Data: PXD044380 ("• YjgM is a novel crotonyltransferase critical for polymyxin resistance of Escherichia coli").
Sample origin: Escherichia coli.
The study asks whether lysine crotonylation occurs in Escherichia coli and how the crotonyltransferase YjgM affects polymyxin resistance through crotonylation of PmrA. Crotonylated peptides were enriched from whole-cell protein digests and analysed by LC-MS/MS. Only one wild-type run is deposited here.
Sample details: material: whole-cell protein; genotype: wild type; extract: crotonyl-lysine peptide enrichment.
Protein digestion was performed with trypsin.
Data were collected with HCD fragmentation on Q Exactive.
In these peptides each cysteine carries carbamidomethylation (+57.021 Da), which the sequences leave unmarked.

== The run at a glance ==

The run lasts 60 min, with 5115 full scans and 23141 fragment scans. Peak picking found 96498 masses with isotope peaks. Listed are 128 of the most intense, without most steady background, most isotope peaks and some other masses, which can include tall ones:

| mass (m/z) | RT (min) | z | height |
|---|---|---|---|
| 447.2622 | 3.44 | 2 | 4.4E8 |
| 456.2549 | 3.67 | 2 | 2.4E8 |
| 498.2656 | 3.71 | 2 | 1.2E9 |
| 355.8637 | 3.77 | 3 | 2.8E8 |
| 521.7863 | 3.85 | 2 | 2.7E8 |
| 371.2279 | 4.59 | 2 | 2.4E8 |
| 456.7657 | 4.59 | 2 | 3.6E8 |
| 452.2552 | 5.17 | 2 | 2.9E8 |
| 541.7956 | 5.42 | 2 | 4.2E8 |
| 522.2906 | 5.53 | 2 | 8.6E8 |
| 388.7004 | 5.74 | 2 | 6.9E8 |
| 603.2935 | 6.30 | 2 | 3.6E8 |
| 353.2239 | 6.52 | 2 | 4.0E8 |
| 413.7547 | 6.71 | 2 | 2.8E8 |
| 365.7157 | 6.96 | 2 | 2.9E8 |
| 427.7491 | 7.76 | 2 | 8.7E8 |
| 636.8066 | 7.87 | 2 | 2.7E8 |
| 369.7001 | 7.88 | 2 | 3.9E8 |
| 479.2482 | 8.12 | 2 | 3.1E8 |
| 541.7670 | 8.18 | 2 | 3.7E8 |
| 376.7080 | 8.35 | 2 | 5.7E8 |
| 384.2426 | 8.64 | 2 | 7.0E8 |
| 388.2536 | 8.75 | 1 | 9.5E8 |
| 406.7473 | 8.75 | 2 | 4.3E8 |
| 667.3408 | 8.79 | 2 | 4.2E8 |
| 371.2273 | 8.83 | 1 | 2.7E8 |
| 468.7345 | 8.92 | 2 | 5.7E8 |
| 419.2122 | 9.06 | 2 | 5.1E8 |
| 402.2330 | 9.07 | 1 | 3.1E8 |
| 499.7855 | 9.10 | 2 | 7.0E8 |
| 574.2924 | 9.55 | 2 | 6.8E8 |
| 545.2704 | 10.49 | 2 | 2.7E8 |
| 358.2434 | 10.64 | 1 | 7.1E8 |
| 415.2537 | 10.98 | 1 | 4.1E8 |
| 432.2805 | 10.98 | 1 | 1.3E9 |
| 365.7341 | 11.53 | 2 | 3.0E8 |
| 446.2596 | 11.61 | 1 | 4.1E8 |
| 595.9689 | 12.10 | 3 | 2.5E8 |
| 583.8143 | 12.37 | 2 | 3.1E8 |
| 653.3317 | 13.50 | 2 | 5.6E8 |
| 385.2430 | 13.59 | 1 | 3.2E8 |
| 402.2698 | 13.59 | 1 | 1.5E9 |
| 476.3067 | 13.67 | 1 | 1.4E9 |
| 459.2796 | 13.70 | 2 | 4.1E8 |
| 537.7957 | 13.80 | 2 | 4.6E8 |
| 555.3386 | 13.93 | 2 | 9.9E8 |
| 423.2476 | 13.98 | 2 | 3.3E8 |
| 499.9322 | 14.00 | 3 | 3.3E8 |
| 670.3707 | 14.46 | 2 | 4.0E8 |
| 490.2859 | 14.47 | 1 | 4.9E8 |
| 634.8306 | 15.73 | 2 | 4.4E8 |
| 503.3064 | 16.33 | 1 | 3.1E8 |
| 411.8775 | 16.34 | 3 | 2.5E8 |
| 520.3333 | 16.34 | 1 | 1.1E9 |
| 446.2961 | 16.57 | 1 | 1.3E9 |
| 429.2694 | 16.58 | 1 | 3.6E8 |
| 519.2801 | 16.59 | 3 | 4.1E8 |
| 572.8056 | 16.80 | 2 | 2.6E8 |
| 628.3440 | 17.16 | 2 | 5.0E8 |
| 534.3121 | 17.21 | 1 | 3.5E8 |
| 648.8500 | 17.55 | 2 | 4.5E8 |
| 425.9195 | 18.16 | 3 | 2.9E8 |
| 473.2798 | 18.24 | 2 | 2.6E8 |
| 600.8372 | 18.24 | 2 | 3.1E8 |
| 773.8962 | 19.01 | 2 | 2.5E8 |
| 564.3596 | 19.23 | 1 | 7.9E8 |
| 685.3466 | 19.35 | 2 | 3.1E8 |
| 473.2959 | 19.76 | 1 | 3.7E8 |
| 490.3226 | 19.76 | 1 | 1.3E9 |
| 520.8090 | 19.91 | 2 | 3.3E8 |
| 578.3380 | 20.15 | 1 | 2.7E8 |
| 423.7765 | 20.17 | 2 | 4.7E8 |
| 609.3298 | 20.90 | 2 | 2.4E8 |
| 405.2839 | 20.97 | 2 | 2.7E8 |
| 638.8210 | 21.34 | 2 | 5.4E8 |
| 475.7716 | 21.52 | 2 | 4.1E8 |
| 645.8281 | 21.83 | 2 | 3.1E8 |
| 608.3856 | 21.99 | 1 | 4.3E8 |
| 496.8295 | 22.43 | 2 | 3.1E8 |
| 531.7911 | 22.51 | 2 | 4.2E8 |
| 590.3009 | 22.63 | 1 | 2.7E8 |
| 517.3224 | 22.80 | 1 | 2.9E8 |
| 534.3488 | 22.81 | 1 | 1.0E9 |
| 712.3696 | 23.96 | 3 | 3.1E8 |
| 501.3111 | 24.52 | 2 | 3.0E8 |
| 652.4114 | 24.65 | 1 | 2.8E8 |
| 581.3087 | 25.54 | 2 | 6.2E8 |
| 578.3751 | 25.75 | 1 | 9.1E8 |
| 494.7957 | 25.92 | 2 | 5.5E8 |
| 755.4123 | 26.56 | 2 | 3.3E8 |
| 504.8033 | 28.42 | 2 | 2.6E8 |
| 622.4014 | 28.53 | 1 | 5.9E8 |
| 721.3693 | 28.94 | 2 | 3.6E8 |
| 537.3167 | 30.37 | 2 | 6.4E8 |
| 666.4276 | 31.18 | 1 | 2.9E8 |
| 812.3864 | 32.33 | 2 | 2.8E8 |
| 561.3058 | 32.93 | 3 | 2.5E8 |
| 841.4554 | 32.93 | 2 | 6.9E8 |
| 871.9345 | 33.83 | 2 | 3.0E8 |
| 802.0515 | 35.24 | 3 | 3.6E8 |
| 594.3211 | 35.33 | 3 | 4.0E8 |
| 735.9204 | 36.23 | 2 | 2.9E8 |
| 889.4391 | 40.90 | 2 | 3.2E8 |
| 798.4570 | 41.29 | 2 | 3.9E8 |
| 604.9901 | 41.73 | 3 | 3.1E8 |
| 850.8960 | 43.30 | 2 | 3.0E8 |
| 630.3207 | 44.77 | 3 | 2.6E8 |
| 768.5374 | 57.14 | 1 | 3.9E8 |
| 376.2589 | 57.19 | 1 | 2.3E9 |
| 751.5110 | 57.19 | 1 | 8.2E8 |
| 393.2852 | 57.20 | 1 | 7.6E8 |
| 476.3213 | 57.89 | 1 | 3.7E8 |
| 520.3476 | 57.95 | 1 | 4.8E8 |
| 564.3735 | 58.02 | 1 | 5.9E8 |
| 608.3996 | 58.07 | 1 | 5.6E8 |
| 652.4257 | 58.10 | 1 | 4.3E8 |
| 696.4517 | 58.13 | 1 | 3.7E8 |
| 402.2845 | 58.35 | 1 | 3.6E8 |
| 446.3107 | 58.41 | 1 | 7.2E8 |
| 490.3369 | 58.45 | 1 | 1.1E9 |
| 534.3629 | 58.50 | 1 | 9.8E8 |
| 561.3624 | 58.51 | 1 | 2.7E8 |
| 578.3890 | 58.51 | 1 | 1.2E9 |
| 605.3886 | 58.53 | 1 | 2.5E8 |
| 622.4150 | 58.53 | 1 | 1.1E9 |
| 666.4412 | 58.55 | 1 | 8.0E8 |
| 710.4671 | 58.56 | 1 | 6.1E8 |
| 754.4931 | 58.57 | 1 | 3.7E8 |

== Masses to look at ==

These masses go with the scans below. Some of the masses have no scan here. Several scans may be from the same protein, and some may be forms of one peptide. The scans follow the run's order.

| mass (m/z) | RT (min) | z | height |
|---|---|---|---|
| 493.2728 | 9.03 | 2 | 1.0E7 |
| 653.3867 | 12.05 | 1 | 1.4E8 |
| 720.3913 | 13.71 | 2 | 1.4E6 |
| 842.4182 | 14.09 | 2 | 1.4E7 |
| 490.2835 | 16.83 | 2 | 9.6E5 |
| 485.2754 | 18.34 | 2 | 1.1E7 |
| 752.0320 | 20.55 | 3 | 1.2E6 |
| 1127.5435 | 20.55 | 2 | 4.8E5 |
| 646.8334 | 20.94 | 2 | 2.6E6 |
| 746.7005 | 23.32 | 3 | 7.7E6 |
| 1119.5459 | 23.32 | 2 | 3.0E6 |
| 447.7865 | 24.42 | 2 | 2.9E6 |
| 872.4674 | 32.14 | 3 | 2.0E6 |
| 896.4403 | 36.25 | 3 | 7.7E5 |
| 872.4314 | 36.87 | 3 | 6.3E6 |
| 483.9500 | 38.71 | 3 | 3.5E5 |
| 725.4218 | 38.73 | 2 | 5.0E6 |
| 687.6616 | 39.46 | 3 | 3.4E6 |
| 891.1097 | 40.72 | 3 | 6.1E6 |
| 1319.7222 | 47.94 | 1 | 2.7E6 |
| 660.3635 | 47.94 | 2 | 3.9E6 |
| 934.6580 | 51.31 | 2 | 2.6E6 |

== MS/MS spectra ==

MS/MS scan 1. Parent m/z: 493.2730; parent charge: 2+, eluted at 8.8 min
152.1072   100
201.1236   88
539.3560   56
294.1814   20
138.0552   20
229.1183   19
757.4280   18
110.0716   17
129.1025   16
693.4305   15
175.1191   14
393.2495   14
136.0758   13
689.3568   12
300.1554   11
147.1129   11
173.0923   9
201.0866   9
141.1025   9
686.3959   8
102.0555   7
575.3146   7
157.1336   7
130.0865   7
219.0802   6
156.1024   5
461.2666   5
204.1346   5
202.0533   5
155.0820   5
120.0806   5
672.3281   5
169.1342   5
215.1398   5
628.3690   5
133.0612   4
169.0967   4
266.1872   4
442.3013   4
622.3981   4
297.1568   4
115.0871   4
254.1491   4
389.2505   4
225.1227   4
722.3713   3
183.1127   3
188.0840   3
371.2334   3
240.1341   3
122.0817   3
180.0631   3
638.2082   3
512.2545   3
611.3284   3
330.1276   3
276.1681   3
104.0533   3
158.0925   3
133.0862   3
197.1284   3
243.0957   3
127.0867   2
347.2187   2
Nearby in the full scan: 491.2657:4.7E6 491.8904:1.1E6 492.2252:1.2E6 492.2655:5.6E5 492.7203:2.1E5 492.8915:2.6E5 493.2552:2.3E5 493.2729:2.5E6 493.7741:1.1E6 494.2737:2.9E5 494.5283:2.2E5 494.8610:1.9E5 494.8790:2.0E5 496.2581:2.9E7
Matched peaks: 147.1129 y1+ +K; 442.3013 y3+ +K(+68.03)V; 539.3560 y4+ +P; 686.3959 y5+ +M(+15.99); 757.4280 y6+ +A; 229.1183 b2+ +DI; 300.1554 b3+ +A; 129.1025 y1-H2O+; 130.0865 y1-NH3+; 693.4305 y6-CH4SO+; 201.1236 a2+; 393.2495 PK(+68.03)V internal; 512.2545 AM(+15.99)PK(+68.03) internal; 104.0533 M immonium
Putative IDs:
1. DIAM(+15.99)PK(+68.03)VK - 99%
Source protein: Thiosulfate sulfurtransferase PspE (pspE, P23857)

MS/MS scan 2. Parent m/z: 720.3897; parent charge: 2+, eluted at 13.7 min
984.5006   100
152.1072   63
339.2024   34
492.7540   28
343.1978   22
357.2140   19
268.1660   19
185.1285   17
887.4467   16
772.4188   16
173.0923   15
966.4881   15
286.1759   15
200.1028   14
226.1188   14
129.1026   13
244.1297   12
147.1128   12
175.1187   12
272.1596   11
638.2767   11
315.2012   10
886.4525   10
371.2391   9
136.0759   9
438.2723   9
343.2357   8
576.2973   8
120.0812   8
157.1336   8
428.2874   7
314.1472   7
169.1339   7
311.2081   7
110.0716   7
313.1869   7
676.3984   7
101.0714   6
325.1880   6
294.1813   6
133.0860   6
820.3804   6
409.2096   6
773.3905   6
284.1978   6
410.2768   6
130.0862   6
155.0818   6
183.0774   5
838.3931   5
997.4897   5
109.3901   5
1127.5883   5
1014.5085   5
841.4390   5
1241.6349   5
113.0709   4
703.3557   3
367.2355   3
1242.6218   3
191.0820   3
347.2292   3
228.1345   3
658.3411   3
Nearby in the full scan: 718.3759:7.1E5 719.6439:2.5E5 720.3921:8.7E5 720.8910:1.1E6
Matched peaks: 147.1128 y1+ +K; 347.2292 y3+ +TV; 576.2973 y5+ +ND; 772.4188 y6+ +K(+68.03); 887.4467 y7+ +D; 984.5006 y8+ +P; 492.7540 y8++; 185.1285 b2+ +IA; 286.1759 b3+ +T; 357.2140 b4+ +A; 129.1026 y1-H2O+; 130.0862 y1-NH3+; 966.4881 y8-H2O+; 268.1660 b3-H2O+; 339.2024 b4-H2O+; 438.2723 b5-H2O+; 157.1336 a2+; 155.0818 AT-H2O internal; 173.0923 AT internal; 226.1188 ATA-H2O internal; 244.1297 ATA internal; 272.1596 TAV internal; 343.1978 ATAV internal; 409.2096 PDK(+68.03) internal; 638.2767 PDK(+68.03)ND internal
Putative IDs:
1. IATAVPDK(+68.03)NDTVK - 99%
Source protein: Thiosulfate sulfurtransferase PspE (pspE, P23857)

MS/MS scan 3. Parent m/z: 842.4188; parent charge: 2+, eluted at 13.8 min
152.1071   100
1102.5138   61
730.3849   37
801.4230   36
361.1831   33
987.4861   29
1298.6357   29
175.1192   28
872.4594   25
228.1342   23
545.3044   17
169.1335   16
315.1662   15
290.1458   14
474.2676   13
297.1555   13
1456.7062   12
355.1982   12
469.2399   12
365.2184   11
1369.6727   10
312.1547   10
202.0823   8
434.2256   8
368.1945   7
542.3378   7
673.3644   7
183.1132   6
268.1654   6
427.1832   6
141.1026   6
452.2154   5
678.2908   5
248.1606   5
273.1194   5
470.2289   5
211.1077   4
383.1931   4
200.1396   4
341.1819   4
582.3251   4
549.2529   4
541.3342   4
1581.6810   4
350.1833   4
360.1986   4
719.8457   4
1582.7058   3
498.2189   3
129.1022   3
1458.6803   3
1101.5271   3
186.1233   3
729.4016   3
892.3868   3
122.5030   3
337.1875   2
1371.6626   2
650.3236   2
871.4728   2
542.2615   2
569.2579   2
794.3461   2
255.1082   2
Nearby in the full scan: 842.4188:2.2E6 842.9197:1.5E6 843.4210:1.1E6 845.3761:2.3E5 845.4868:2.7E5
Matched peaks: none made
Putative IDs: none found

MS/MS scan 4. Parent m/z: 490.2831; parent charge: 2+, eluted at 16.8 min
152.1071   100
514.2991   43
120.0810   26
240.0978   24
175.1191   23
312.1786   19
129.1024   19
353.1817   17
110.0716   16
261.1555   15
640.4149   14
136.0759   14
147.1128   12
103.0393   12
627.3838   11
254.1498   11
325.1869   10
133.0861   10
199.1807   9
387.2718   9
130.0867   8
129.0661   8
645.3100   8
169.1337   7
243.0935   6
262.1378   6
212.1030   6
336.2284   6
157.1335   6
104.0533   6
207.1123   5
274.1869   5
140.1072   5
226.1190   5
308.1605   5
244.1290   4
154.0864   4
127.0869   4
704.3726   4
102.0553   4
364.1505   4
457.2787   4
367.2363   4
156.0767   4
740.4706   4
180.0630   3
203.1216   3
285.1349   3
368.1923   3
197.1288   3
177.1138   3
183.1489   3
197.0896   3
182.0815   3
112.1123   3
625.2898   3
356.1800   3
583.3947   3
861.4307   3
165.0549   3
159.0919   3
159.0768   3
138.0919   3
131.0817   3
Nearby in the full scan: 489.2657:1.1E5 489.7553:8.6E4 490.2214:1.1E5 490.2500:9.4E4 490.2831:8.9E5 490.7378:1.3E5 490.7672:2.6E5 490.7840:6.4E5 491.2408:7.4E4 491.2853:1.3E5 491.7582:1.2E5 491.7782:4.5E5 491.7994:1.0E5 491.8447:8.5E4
Matched peaks: 147.1128 y1+ +K; 261.1555 y2+ +N; 457.2787 y3+ +K(+68.03); 514.2991 y4+ +G; 627.3838 y5+ +I; 740.4706 y6+ +L; 240.0978 b2+ +(-17.03)-QQ; 353.1817 b3+ +L; 129.1024 y1-H2O+; 130.0867 y1-NH3+; 244.1290 y2-NH3+; 212.1030 a2+; 325.1869 a3+; 367.2363 IGK(+68.03) internal; 368.1923 GK(+68.03)N internal
Putative IDs:
1. (-17.03)-QQLIGK(+68.03)NK - 99%
Source protein: 3-octaprenyl-4-hydroxybenzoate carboxy-lyase (ubiD, P58194)

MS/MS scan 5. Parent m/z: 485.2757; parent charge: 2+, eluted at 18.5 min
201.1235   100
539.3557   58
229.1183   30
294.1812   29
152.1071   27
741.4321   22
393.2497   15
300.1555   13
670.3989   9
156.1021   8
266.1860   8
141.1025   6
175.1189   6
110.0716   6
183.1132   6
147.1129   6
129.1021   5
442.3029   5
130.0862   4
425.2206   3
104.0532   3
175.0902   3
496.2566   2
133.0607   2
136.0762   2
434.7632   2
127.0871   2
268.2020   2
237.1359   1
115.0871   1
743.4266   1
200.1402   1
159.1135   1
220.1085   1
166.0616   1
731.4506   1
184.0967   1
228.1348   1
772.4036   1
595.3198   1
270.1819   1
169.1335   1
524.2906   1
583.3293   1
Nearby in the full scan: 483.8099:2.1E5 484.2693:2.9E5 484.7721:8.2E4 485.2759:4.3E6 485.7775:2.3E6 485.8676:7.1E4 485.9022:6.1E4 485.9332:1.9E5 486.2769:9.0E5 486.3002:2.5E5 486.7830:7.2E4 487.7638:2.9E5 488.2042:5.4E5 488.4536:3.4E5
Compared with scan 1, the neutral mass is about 15.99 Da lighter. The peaks in common include that scan's b2+, b3+, y1+, y3+ and y4+. Shifted by that mass: that scan's y5+ to 670.3989, y6+ to 741.4321.
Matched peaks: 147.1129 y1+ +K; 442.3029 y3+ +K(+68.03)V; 539.3557 y4+ +P; 270.1819 y4++; 670.3989 y5+ +M; 741.4321 y6+ +A; 229.1183 b2+ +DI; 300.1555 b3+ +A; 129.1021 y1-H2O+; 130.0862 y1-NH3+; 201.1235 a2+; 266.1860 PK(+68.03)-CO internal; 294.1812 PK(+68.03) internal; 393.2497 PK(+68.03)V internal; 425.2206 MPK(+68.03) internal; 496.2566 AMPK(+68.03) internal; 524.2906 MPK(+68.03)V internal; 104.0532 M immonium
Putative IDs:
1. DIAMPK(+68.03)VK - 99%
Source protein: Thiosulfate sulfurtransferase PspE (pspE, P23857)

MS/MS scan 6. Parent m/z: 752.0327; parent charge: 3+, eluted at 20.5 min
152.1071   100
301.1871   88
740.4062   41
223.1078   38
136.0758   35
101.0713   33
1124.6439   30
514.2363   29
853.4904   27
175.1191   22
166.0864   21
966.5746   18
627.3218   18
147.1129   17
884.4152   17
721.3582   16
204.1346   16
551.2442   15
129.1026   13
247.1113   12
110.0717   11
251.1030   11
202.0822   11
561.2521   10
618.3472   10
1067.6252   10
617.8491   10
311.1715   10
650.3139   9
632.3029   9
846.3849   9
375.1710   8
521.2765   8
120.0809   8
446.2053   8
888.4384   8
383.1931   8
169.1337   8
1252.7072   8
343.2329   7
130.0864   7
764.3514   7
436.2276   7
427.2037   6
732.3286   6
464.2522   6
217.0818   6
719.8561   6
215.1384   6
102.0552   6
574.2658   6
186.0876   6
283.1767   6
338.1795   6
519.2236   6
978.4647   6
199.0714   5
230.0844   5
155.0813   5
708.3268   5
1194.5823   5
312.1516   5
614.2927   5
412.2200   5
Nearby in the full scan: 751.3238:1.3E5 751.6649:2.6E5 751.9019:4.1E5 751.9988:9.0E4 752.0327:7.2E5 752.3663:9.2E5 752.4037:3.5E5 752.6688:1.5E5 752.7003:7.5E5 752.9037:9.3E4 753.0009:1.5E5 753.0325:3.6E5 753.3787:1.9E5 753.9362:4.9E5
Matched peaks: 147.1129 y1+ +K; 204.1346 y2+ +G; 301.1871 y3+ +P; 464.2522 y4+ +Y; 521.2765 y5+ +G; 650.3139 y6+ +E; 721.3582 y7+ +A; 884.4152 y8+ +Y; 1194.5823 y10+ +NK(+68.03); 247.1113 b2+ +VM(+15.99); 375.1710 b3+ +Q; 446.2053 b4+ +A; 574.2658 b5+ +Q; 846.3849 b8+ +GSQ; 129.1026 y1-H2O+; 130.0864 y1-NH3+; 283.1767 y3-H2O+; 632.3029 y6-H2O+; 311.1715 b3-CH4SO+; 412.2200 TNK(+68.03) internal; 101.0713 Q immonium; 102.0552 E immonium; 136.0758 Y immonium
Putative IDs:
1. VM(+15.99)QAQGSQLTNK(+68.03)YAEGYPGK - 99%
Source protein: Serine hydroxymethyltransferase (glyA, P0A825)

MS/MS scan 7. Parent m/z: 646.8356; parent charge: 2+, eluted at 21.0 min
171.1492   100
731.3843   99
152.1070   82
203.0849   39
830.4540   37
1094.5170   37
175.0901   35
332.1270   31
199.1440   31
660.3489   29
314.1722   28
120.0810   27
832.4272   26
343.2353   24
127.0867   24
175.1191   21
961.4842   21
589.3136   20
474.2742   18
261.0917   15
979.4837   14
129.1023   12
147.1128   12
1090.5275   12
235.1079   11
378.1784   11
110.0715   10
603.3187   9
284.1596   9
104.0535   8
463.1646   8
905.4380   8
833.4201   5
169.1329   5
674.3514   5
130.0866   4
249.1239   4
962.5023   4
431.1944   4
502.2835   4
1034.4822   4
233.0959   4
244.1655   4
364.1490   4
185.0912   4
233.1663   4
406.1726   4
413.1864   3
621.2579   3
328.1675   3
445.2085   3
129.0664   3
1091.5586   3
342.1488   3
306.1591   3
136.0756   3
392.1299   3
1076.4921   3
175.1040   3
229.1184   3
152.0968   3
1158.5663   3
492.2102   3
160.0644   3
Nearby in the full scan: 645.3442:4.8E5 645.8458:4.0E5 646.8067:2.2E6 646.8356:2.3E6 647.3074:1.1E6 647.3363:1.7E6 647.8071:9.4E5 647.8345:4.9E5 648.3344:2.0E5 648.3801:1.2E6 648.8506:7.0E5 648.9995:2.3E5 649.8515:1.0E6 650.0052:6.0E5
Matched peaks: none made
Putative IDs: unassigned

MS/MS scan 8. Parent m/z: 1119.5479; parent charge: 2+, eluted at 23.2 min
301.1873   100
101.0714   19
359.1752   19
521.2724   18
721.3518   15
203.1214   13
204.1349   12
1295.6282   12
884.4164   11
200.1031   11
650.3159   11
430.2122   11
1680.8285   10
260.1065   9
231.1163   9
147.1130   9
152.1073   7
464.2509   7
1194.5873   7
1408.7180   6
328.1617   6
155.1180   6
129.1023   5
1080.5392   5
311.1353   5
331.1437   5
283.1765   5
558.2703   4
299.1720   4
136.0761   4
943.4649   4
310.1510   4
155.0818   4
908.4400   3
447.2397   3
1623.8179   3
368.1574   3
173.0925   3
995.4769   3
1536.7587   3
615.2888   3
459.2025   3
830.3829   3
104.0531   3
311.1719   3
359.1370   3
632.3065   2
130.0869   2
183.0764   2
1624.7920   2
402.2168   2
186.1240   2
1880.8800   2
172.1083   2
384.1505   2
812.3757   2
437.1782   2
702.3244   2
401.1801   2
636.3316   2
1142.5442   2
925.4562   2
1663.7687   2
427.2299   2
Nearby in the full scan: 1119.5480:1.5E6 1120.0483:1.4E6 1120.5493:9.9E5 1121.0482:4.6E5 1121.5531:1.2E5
Compared with scan 6, the neutral mass is about 16.00 Da lighter. Shared peaks include scan 6's y2+, y3+, y4+, y5+, y6+, y7+, y8+ and y10+. Moved by the same mass: scan 6's b2+ to 231.1163, b3+ to 359.1752, b4+ to 430.2122, b5+ to 558.2703, b8+ to 830.3829.
Matched peaks: 147.1130 y1+ +K; 204.1349 y2+ +G; 301.1873 y3+ +P; 464.2509 y4+ +Y; 521.2724 y5+ +G; 650.3159 y6+ +E; 721.3518 y7+ +A; 884.4164 y8+ +Y; 1080.5392 y9+ +K(+68.03); 1194.5873 y10+ +N; 1295.6282 y11+ +T; 1408.7180 y12+ +L; 1536.7587 y13+ +Q; 1680.8285 y15+ +GS; 231.1163 b2+ +VM; 359.1752 b3+ +Q; 430.2122 b4+ +A; 558.2703 b5+ +Q; 615.2888 b6+ +G; 702.3244 b7+ +S; 830.3829 b8+ +Q; 943.4649 b9+ +L; 129.1023 y1-H2O+; 130.0869 y1-NH3+; 186.1240 y2-H2O+; 283.1765 y3-H2O+; 632.3065 y6-H2O+; 812.3757 b8-H2O+; 925.4562 b9-H2O+; 203.1214 a2+; 402.2168 a4+; 155.0818 PG internal; 172.1083 QA-CO internal; 200.1031 QA internal; 260.1065 MQ internal; 311.1719 NK(+68.03) internal; 328.1617 QAQ internal; 331.1437 MQA internal; 401.1801 QGSQ internal; 459.2025 MQAQ internal; 101.0714 Q immonium; 104.0531 M immonium; 136.0761 Y immonium
Putative IDs:
1. VMQAQGSQLTNK(+68.03)YAEGYPGK - 99%
Source protein: Serine hydroxymethyltransferase (glyA, P0A825)

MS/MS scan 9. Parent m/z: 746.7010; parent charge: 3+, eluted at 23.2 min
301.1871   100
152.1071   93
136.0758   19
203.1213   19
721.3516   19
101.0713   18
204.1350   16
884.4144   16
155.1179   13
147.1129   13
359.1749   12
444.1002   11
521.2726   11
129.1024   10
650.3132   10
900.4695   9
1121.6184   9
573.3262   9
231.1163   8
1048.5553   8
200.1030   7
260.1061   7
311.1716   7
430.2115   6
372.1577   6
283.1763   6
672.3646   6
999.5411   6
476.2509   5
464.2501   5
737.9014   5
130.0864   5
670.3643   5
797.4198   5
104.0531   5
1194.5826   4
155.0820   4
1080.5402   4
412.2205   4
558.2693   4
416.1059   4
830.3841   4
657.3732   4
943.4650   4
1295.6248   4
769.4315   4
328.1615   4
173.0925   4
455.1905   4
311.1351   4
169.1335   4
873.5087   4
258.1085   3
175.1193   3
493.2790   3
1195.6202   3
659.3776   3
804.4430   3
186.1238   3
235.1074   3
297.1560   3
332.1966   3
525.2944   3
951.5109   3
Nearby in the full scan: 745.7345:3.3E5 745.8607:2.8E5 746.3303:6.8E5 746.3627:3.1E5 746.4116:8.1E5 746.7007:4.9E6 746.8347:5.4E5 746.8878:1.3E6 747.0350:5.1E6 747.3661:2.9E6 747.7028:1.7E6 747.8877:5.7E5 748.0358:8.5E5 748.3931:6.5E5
The same neutral mass as scan 8, at another charge and at about the same time. Shared peaks include scan 8's y4+, y5+, y6+, y7+, y8+, y9+, y10+ and y11+.
Matched peaks: 147.1129 y1+ +K; 204.1350 y2+ +G; 301.1871 y3+ +P; 464.2501 y4+ +Y; 521.2726 y5+ +G; 650.3132 y6+ +E; 721.3516 y7+ +A; 884.4144 y8+ +Y; 1080.5402 y9+ +K(+68.03); 1194.5826 y10+ +N; 1295.6248 y11+ +T; 231.1163 b2+ +VM; 359.1749 b3+ +Q; 430.2115 b4+ +A; 558.2693 b5+ +Q; 830.3841 b8+ +GSQ; 943.4650 b9+ +L; 129.1024 y1-H2O+; 130.0864 y1-NH3+; 186.1238 y2-H2O+; 283.1763 y3-H2O+; 203.1213 a2+; 155.0820 PG internal; 200.1030 QA internal; 235.1074 YA internal; 258.1085 AEG internal; 260.1061 MQ internal; 311.1716 NK(+68.03) internal; 328.1615 QAQ internal; 412.2205 TNK(+68.03) internal; 101.0713 Q immonium; 104.0531 M immonium; 136.0758 Y immonium
Putative IDs:
1. VMQAQGSQLTNK(+68.03)YAEGYPGK - 99%
Source protein: Serine hydroxymethyltransferase (glyA, P0A825)

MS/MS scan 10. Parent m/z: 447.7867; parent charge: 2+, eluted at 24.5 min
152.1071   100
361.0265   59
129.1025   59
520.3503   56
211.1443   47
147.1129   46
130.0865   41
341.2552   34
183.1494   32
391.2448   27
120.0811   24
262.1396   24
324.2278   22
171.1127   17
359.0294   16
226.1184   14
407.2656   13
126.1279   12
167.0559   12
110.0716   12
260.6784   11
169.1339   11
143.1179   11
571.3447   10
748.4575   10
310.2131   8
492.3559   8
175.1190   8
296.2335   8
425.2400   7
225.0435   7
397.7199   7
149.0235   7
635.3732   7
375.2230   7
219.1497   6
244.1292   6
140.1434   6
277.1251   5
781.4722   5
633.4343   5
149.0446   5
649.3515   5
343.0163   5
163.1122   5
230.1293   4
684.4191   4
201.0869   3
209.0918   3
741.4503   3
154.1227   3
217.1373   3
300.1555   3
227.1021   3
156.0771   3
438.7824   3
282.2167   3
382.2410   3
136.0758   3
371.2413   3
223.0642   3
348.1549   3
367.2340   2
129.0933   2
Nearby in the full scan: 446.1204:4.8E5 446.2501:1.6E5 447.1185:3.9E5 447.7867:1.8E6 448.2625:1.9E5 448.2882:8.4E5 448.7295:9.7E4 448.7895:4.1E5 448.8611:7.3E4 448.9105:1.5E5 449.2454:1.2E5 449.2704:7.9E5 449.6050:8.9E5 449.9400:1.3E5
Matched peaks: 147.1129 y1+ +K; 375.2230 y3+ +EV; 571.3447 y4+ +K(+68.03); 391.2448 y6++ +PL; 211.1443 b2+ +IP; 324.2278 b3+ +L; 520.3503 b4+ +K(+68.03); 260.6784 b4++; 748.4575 b6+ +EV; 129.1025 y1-H2O+; 130.0865 y1-NH3+; 382.2410 y6-H2O++; 183.1494 a2+; 296.2335 a3+; 492.3559 a4+; 438.7824 prec-H2O++; 407.2656 PLK(+68.03) internal; 425.2400 K(+68.03)EV internal; 635.3732 PLK(+68.03)EV internal
Putative IDs:
1. IPLK(+68.03)EVK - 90%
Source protein: Thiosulfate sulfurtransferase PspE (pspE, P23857)

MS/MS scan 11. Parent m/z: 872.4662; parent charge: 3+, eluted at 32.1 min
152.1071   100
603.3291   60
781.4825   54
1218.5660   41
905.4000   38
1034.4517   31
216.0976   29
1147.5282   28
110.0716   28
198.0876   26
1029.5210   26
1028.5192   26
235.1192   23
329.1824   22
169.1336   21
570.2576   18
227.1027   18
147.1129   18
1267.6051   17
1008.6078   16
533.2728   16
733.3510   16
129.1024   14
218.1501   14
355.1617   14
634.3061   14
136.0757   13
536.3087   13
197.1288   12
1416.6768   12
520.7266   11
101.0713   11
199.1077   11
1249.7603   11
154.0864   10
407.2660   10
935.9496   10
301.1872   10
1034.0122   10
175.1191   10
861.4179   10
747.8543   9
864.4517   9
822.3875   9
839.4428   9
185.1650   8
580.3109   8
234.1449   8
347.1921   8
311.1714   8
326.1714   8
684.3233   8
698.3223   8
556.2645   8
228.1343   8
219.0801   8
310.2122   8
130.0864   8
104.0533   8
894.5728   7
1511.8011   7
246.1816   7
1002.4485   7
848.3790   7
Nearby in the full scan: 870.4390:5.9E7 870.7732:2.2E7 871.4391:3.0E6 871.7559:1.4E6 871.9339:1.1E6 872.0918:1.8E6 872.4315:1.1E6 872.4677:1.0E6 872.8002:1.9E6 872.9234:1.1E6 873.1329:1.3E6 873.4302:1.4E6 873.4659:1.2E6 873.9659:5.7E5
Matched peaks: 147.1129 y1+ +K; 246.1816 y2+ +V; 781.4825 y6+; 894.5728 y7+ +I; 1008.6078 y8+ +N; 1249.7603 y11+ +GAI; 839.4428 y21+++; 197.1288 b2+ +VP; 326.1714 b3+ +E; 1002.4485 b8+; 570.2576 b9++ +H; 747.8543 b13++; 861.4179 b15++ +IN; 129.1024 y1-H2O+; 130.0864 y1-NH3+; 169.1336 a2+; 355.1617 PEQ internal; 407.2660 PLK(+68.03) internal; 536.3087 PLK(+68.03)E internal; 101.0713 Q immonium; 110.0716 H immonium; 136.0757 Y immonium
Putative IDs:
1. VPEQYQQEHVQGAINIPLK(+68.03)EVK - 99%
Source protein: Thiosulfate sulfurtransferase PspE (pspE, P23857)

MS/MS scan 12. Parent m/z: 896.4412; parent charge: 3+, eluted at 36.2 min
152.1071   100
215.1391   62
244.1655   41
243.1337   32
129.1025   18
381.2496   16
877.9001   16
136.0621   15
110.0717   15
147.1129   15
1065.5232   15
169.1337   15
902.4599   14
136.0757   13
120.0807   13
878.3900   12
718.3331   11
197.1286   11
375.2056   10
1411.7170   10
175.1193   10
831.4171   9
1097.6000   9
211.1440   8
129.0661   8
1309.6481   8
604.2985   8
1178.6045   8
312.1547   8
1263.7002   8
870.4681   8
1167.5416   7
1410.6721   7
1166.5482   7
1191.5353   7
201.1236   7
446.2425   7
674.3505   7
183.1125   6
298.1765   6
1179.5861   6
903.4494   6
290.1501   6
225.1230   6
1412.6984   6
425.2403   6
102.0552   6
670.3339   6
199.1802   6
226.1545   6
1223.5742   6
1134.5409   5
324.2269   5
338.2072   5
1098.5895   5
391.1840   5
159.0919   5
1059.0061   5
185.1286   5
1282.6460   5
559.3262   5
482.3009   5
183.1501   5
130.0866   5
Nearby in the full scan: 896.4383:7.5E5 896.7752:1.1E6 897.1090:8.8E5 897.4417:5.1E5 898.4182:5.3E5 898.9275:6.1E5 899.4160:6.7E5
Matched peaks: 147.1129 y1+ +K; 244.1655 y2+ +P; 375.2056 y3+ +M; 446.2425 y4+ +A; 559.3262 y5+ +I; 674.3505 y6+ +D; 870.4681 y7+ +K(+68.03); 1097.6000 y10+ +GGL; 1411.7170 y13+ +ENA; 1166.5482 y21++; 243.1337 b2+ +EI; 129.1025 y1-H2O+; 130.0866 y1-NH3+; 226.1545 y2-H2O+; 225.1230 b2-H2O+; 338.2072 b3-H2O+; 425.2403 b4-H2O+; 102.0552 a1+; 215.1391 a2+; 110.0717 H immonium; 136.0757 Y immonium
Putative IDs:
1. EILSEM(+15.99)GYTHVENAGGLK(+68.03)DIAMPK - 90%
Source protein: Thiosulfate sulfurtransferase PspE (pspE, P23857)

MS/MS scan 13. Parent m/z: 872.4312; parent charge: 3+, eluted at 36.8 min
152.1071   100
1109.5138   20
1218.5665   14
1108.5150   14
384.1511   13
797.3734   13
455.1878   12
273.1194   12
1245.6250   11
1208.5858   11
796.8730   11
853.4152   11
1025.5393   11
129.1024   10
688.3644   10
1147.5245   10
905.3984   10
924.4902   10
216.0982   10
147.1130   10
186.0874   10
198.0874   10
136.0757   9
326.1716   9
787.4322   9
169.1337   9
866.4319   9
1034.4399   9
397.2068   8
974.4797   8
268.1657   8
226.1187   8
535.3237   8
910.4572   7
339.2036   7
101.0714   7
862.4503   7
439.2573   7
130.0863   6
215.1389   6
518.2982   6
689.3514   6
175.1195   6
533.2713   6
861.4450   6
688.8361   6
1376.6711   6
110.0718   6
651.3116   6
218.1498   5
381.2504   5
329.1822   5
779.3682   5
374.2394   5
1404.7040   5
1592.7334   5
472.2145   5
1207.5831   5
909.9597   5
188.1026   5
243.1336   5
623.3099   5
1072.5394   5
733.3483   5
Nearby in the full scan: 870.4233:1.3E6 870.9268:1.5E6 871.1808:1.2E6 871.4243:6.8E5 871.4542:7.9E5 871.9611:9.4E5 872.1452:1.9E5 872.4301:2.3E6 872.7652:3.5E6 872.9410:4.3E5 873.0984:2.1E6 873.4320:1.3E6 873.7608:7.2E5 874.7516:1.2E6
Matched peaks: 147.1130 y1+ +K; 374.2394 y4+ +GGL; 688.3644 y7+ +ENA; 787.4322 y8+ +V; 924.4902 y9+ +H; 1025.5393 y10+ +T; 1245.6250 y12+ +GY; 623.3099 y12++; 1376.6711 y13+ +M; 688.8361 y13++; 1592.7334 y15+ +SE; 796.8730 y15++; 853.4152 y16++ +L; 909.9597 y17++ +I; 974.4797 y18++ +E; 1072.5394 y19++ +K(+68.03); 216.0982 b2+ +QS; 273.1194 b3+ +G; 472.2145 b5+ +QA; 797.3734 b7+ +K(+68.03)E; 910.4572 b8+ +I; 129.1024 y1-H2O+; 130.0863 y1-NH3+; 198.0874 b2-H2O+; 384.1511 b4-NH3+; 455.1878 b5-NH3+; 651.3116 b6-NH3+; 779.3682 b7-H2O+; 101.0714 a1+; 188.1026 a2+; 866.4319 prec-H2O+++; 186.0874 GQ internal; 215.1389 EI-CO internal; 243.1336 EI internal; 268.1657 AK(+68.03) internal; 326.1716 K(+68.03)E internal; 397.2068 AK(+68.03)E internal; 439.2573 K(+68.03)EI internal; 110.0718 H immonium; 136.0757 Y immonium
Putative IDs:
1. QSGQAK(+68.03)EILSEMGYTHVENAGGLK - 99%
Source protein: Thiosulfate sulfurtransferase PspE (pspE, P23857)

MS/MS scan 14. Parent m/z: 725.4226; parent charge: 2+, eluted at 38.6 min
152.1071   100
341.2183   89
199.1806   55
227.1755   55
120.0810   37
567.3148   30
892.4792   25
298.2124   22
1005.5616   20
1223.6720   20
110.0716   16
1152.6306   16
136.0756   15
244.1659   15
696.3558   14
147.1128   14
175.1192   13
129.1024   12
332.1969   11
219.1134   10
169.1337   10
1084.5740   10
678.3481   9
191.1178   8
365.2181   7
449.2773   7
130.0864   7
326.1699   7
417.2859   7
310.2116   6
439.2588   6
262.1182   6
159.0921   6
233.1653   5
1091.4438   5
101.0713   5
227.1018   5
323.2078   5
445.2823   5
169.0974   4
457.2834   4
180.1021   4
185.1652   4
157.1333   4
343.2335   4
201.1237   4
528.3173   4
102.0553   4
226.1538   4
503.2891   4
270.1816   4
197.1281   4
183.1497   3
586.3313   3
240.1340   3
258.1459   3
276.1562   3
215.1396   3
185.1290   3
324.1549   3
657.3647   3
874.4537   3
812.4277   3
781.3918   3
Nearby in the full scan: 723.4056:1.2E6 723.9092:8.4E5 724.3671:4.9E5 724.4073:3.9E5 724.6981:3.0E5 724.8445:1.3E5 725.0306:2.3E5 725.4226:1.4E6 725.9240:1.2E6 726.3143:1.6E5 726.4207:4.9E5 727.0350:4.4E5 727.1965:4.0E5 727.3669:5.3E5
Matched peaks: 147.1128 y1+ +K; 244.1659 y2+ +P; 341.2183 y3+ +P; 567.3148 y5+ +PE; 696.3558 y6+ +E; 892.4792 y7+ +K(+68.03); 1005.5616 y8+ +L; 503.2891 y8++; 1152.6306 y9+ +F; 1223.6720 y10+ +A; 227.1755 b2+ +LL; 298.2124 b3+ +A; 445.2823 b4+ +F; 129.1024 y1-H2O+; 130.0864 y1-NH3+; 226.1538 y2-H2O+; 323.2078 y3-H2O+; 678.3481 y6-H2O+; 199.1806 a2+; 417.2859 a4+; 157.1333 LA-CO internal; 185.1290 LA internal; 191.1178 AF-CO internal; 219.1134 AF internal; 227.1018 EP internal; 310.2116 LK(+68.03) internal; 324.1549 PEP internal; 326.1699 K(+68.03)E internal; 332.1969 LAF internal; 439.2588 LK(+68.03)E internal; 457.2834 FLK(+68.03) internal; 528.3173 AFLK(+68.03) internal; 102.0553 E immonium; 120.0810 F immonium
Putative IDs:
1. LLAFLK(+68.03)EPEPPK - 99%
Source protein: 3-octaprenyl-4-hydroxybenzoate carboxy-lyase (ubiD, P58194)

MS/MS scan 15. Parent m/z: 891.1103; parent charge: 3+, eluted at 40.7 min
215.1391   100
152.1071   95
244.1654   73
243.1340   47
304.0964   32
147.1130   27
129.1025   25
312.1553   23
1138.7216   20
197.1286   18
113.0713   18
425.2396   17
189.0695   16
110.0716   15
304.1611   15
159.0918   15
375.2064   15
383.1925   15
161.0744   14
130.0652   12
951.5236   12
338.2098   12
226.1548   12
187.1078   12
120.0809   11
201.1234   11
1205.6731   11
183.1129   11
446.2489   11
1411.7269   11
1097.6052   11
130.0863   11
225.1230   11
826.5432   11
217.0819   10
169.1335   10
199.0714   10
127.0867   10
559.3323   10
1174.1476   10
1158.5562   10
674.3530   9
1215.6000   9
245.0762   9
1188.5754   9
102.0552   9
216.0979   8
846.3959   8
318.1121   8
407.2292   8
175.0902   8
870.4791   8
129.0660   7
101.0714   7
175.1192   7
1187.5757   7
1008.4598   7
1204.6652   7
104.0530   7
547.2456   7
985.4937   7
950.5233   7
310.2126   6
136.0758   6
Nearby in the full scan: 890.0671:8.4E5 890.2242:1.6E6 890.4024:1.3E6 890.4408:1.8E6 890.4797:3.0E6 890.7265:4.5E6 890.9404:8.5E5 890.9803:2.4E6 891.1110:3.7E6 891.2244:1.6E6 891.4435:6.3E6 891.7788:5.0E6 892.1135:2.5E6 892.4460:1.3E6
Against scan 12, the neutral mass is about 15.99 Da lighter. Recurring here: that scan's y1+, y2+, y3+, y5+, y6+, y7+, y10+ and y13+. Moved by the same mass, divided by the ion's charge: that scan's y21++ to 1158.5562.
Matched peaks: 147.1130 y1+ +K; 244.1654 y2+ +P; 375.2064 y3+ +M; 559.3323 y5+ +IA; 674.3530 y6+ +D; 870.4791 y7+ +K(+68.03); 1097.6052 y10+ +GGL; 1411.7269 y13+ +ENA; 1158.5562 y21++; 243.1340 b2+ +EI; 129.1025 y1-H2O+; 130.0863 y1-NH3+; 226.1548 y2-H2O+; 225.1230 b2-H2O+; 338.2098 b3-H2O+; 425.2396 b4-H2O+; 102.0552 a1+; 215.1391 a2+; 101.0714 AG-CO internal; 129.0660 AG internal; 161.0744 MG-CO internal; 183.1129 LS-H2O internal; 189.0695 MG internal; 199.0714 SE-H2O internal; 201.1234 LS internal; 217.0819 SE internal; 310.2126 LK(+68.03) internal; 312.1553 K(+68.03)D internal; 318.1121 EMG internal; 104.0530 M immonium; 110.0716 H immonium; 136.0758 Y immonium
Putative IDs:
1. EILSEMGYTHVENAGGLK(+68.03)DIAMPK - 90%
Source protein: Thiosulfate sulfurtransferase PspE (pspE, P23857)

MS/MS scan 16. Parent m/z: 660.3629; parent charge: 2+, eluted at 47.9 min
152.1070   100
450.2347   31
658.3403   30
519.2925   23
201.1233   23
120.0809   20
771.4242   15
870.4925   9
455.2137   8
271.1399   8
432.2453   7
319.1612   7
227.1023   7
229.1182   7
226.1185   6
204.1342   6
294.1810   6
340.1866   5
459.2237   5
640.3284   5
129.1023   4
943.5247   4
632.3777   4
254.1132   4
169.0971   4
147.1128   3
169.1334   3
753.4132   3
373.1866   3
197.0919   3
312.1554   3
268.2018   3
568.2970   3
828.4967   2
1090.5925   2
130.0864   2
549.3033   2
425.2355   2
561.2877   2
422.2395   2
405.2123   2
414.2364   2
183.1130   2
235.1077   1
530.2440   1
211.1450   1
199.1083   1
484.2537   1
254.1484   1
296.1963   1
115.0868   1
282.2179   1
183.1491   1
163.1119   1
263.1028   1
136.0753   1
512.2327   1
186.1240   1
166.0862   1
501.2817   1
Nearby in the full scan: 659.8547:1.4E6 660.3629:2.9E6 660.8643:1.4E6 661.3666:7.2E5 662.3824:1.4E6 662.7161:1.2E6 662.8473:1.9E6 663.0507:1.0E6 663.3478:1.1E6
Matched peaks: 147.1128 y1+ +K; 294.1810 y2+ +F; 422.2395 y3+ +Q; 519.2925 y4+ +P; 632.3777 y5+ +L; 828.4967 y6+ +K(+68.03); 943.5247 y7+ +D; 1090.5925 y8+ +F; 229.1182 b2+ +DL; 129.1023 y1-H2O+; 130.0864 y1-NH3+; 405.2123 y3-NH3+; 501.2817 y4-H2O+; 201.1233 a2+; 373.1866 PQF internal; 459.2237 FDK(+68.03) internal; 120.0809 F immonium
Putative IDs:
1. DLFDK(+68.03)LPQFK with an M+1 precursor - 90%
Source protein: 3-octaprenyl-4-hydroxybenzoate carboxy-lyase (ubiD, P58194)

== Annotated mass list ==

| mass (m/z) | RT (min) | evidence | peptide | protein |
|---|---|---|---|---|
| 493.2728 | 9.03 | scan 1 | DIAM(+15.99)PK(+68.03)VK | pspE |
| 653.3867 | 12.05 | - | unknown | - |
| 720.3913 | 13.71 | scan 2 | IATAVPDK(+68.03)NDTVK | pspE |
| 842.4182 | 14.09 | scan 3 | unknown | - |
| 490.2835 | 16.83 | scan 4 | (-17.03)-QQLIGK(+68.03)NK | ubiD |
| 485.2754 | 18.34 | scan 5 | DIAMPK(+68.03)VK | pspE |
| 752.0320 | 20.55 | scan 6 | VM(+15.99)QAQGSQLTNK(+68.03)YAEGYPGK | glyA |
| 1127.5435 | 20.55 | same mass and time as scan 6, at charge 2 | VM(+15.99)QAQGSQLTNK(+68.03)YAEGYPGK | glyA |
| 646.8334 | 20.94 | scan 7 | unknown | - |
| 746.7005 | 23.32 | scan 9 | VMQAQGSQLTNK(+68.03)YAEGYPGK | glyA |
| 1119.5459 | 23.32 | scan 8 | VMQAQGSQLTNK(+68.03)YAEGYPGK | glyA |
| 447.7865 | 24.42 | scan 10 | IPLK(+68.03)EVK | pspE |
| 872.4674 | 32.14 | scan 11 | VPEQYQQEHVQGAINIPLK(+68.03)EVK | pspE |
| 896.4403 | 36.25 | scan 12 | EILSEM(+15.99)GYTHVENAGGLK(+68.03)DIAMPK | pspE |
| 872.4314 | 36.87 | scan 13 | QSGQAK(+68.03)EILSEMGYTHVENAGGLK | pspE |
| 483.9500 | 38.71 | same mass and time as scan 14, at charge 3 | LLAFLK(+68.03)EPEPPK | ubiD |
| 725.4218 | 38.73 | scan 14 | LLAFLK(+68.03)EPEPPK | ubiD |
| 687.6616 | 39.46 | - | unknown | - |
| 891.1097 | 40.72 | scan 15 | EILSEMGYTHVENAGGLK(+68.03)DIAMPK | pspE |
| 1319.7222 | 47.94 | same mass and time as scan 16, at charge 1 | DLFDK(+68.03)LPQFK with an M+1 precursor | ubiD |
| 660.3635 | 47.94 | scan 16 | DLFDK(+68.03)LPQFK with an M+1 precursor | ubiD |
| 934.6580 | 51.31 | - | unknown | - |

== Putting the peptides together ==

- Scans 1, 2, 5, 10, 11, 12, 13 and 15: 6 peptides of Thiosulfate sulfurtransferase PspE (pspE, P23857). These scans cover residues 28-49, 52-64 and 72-103 of its 104 residues.
- Scans 4, 14 and 16: 3 peptides of 3-octaprenyl-4-hydroxybenzoate carboxy-lyase (ubiD, P58194). These scans cover residues 91-102, 106-115 and 181-188 of its 497 residues.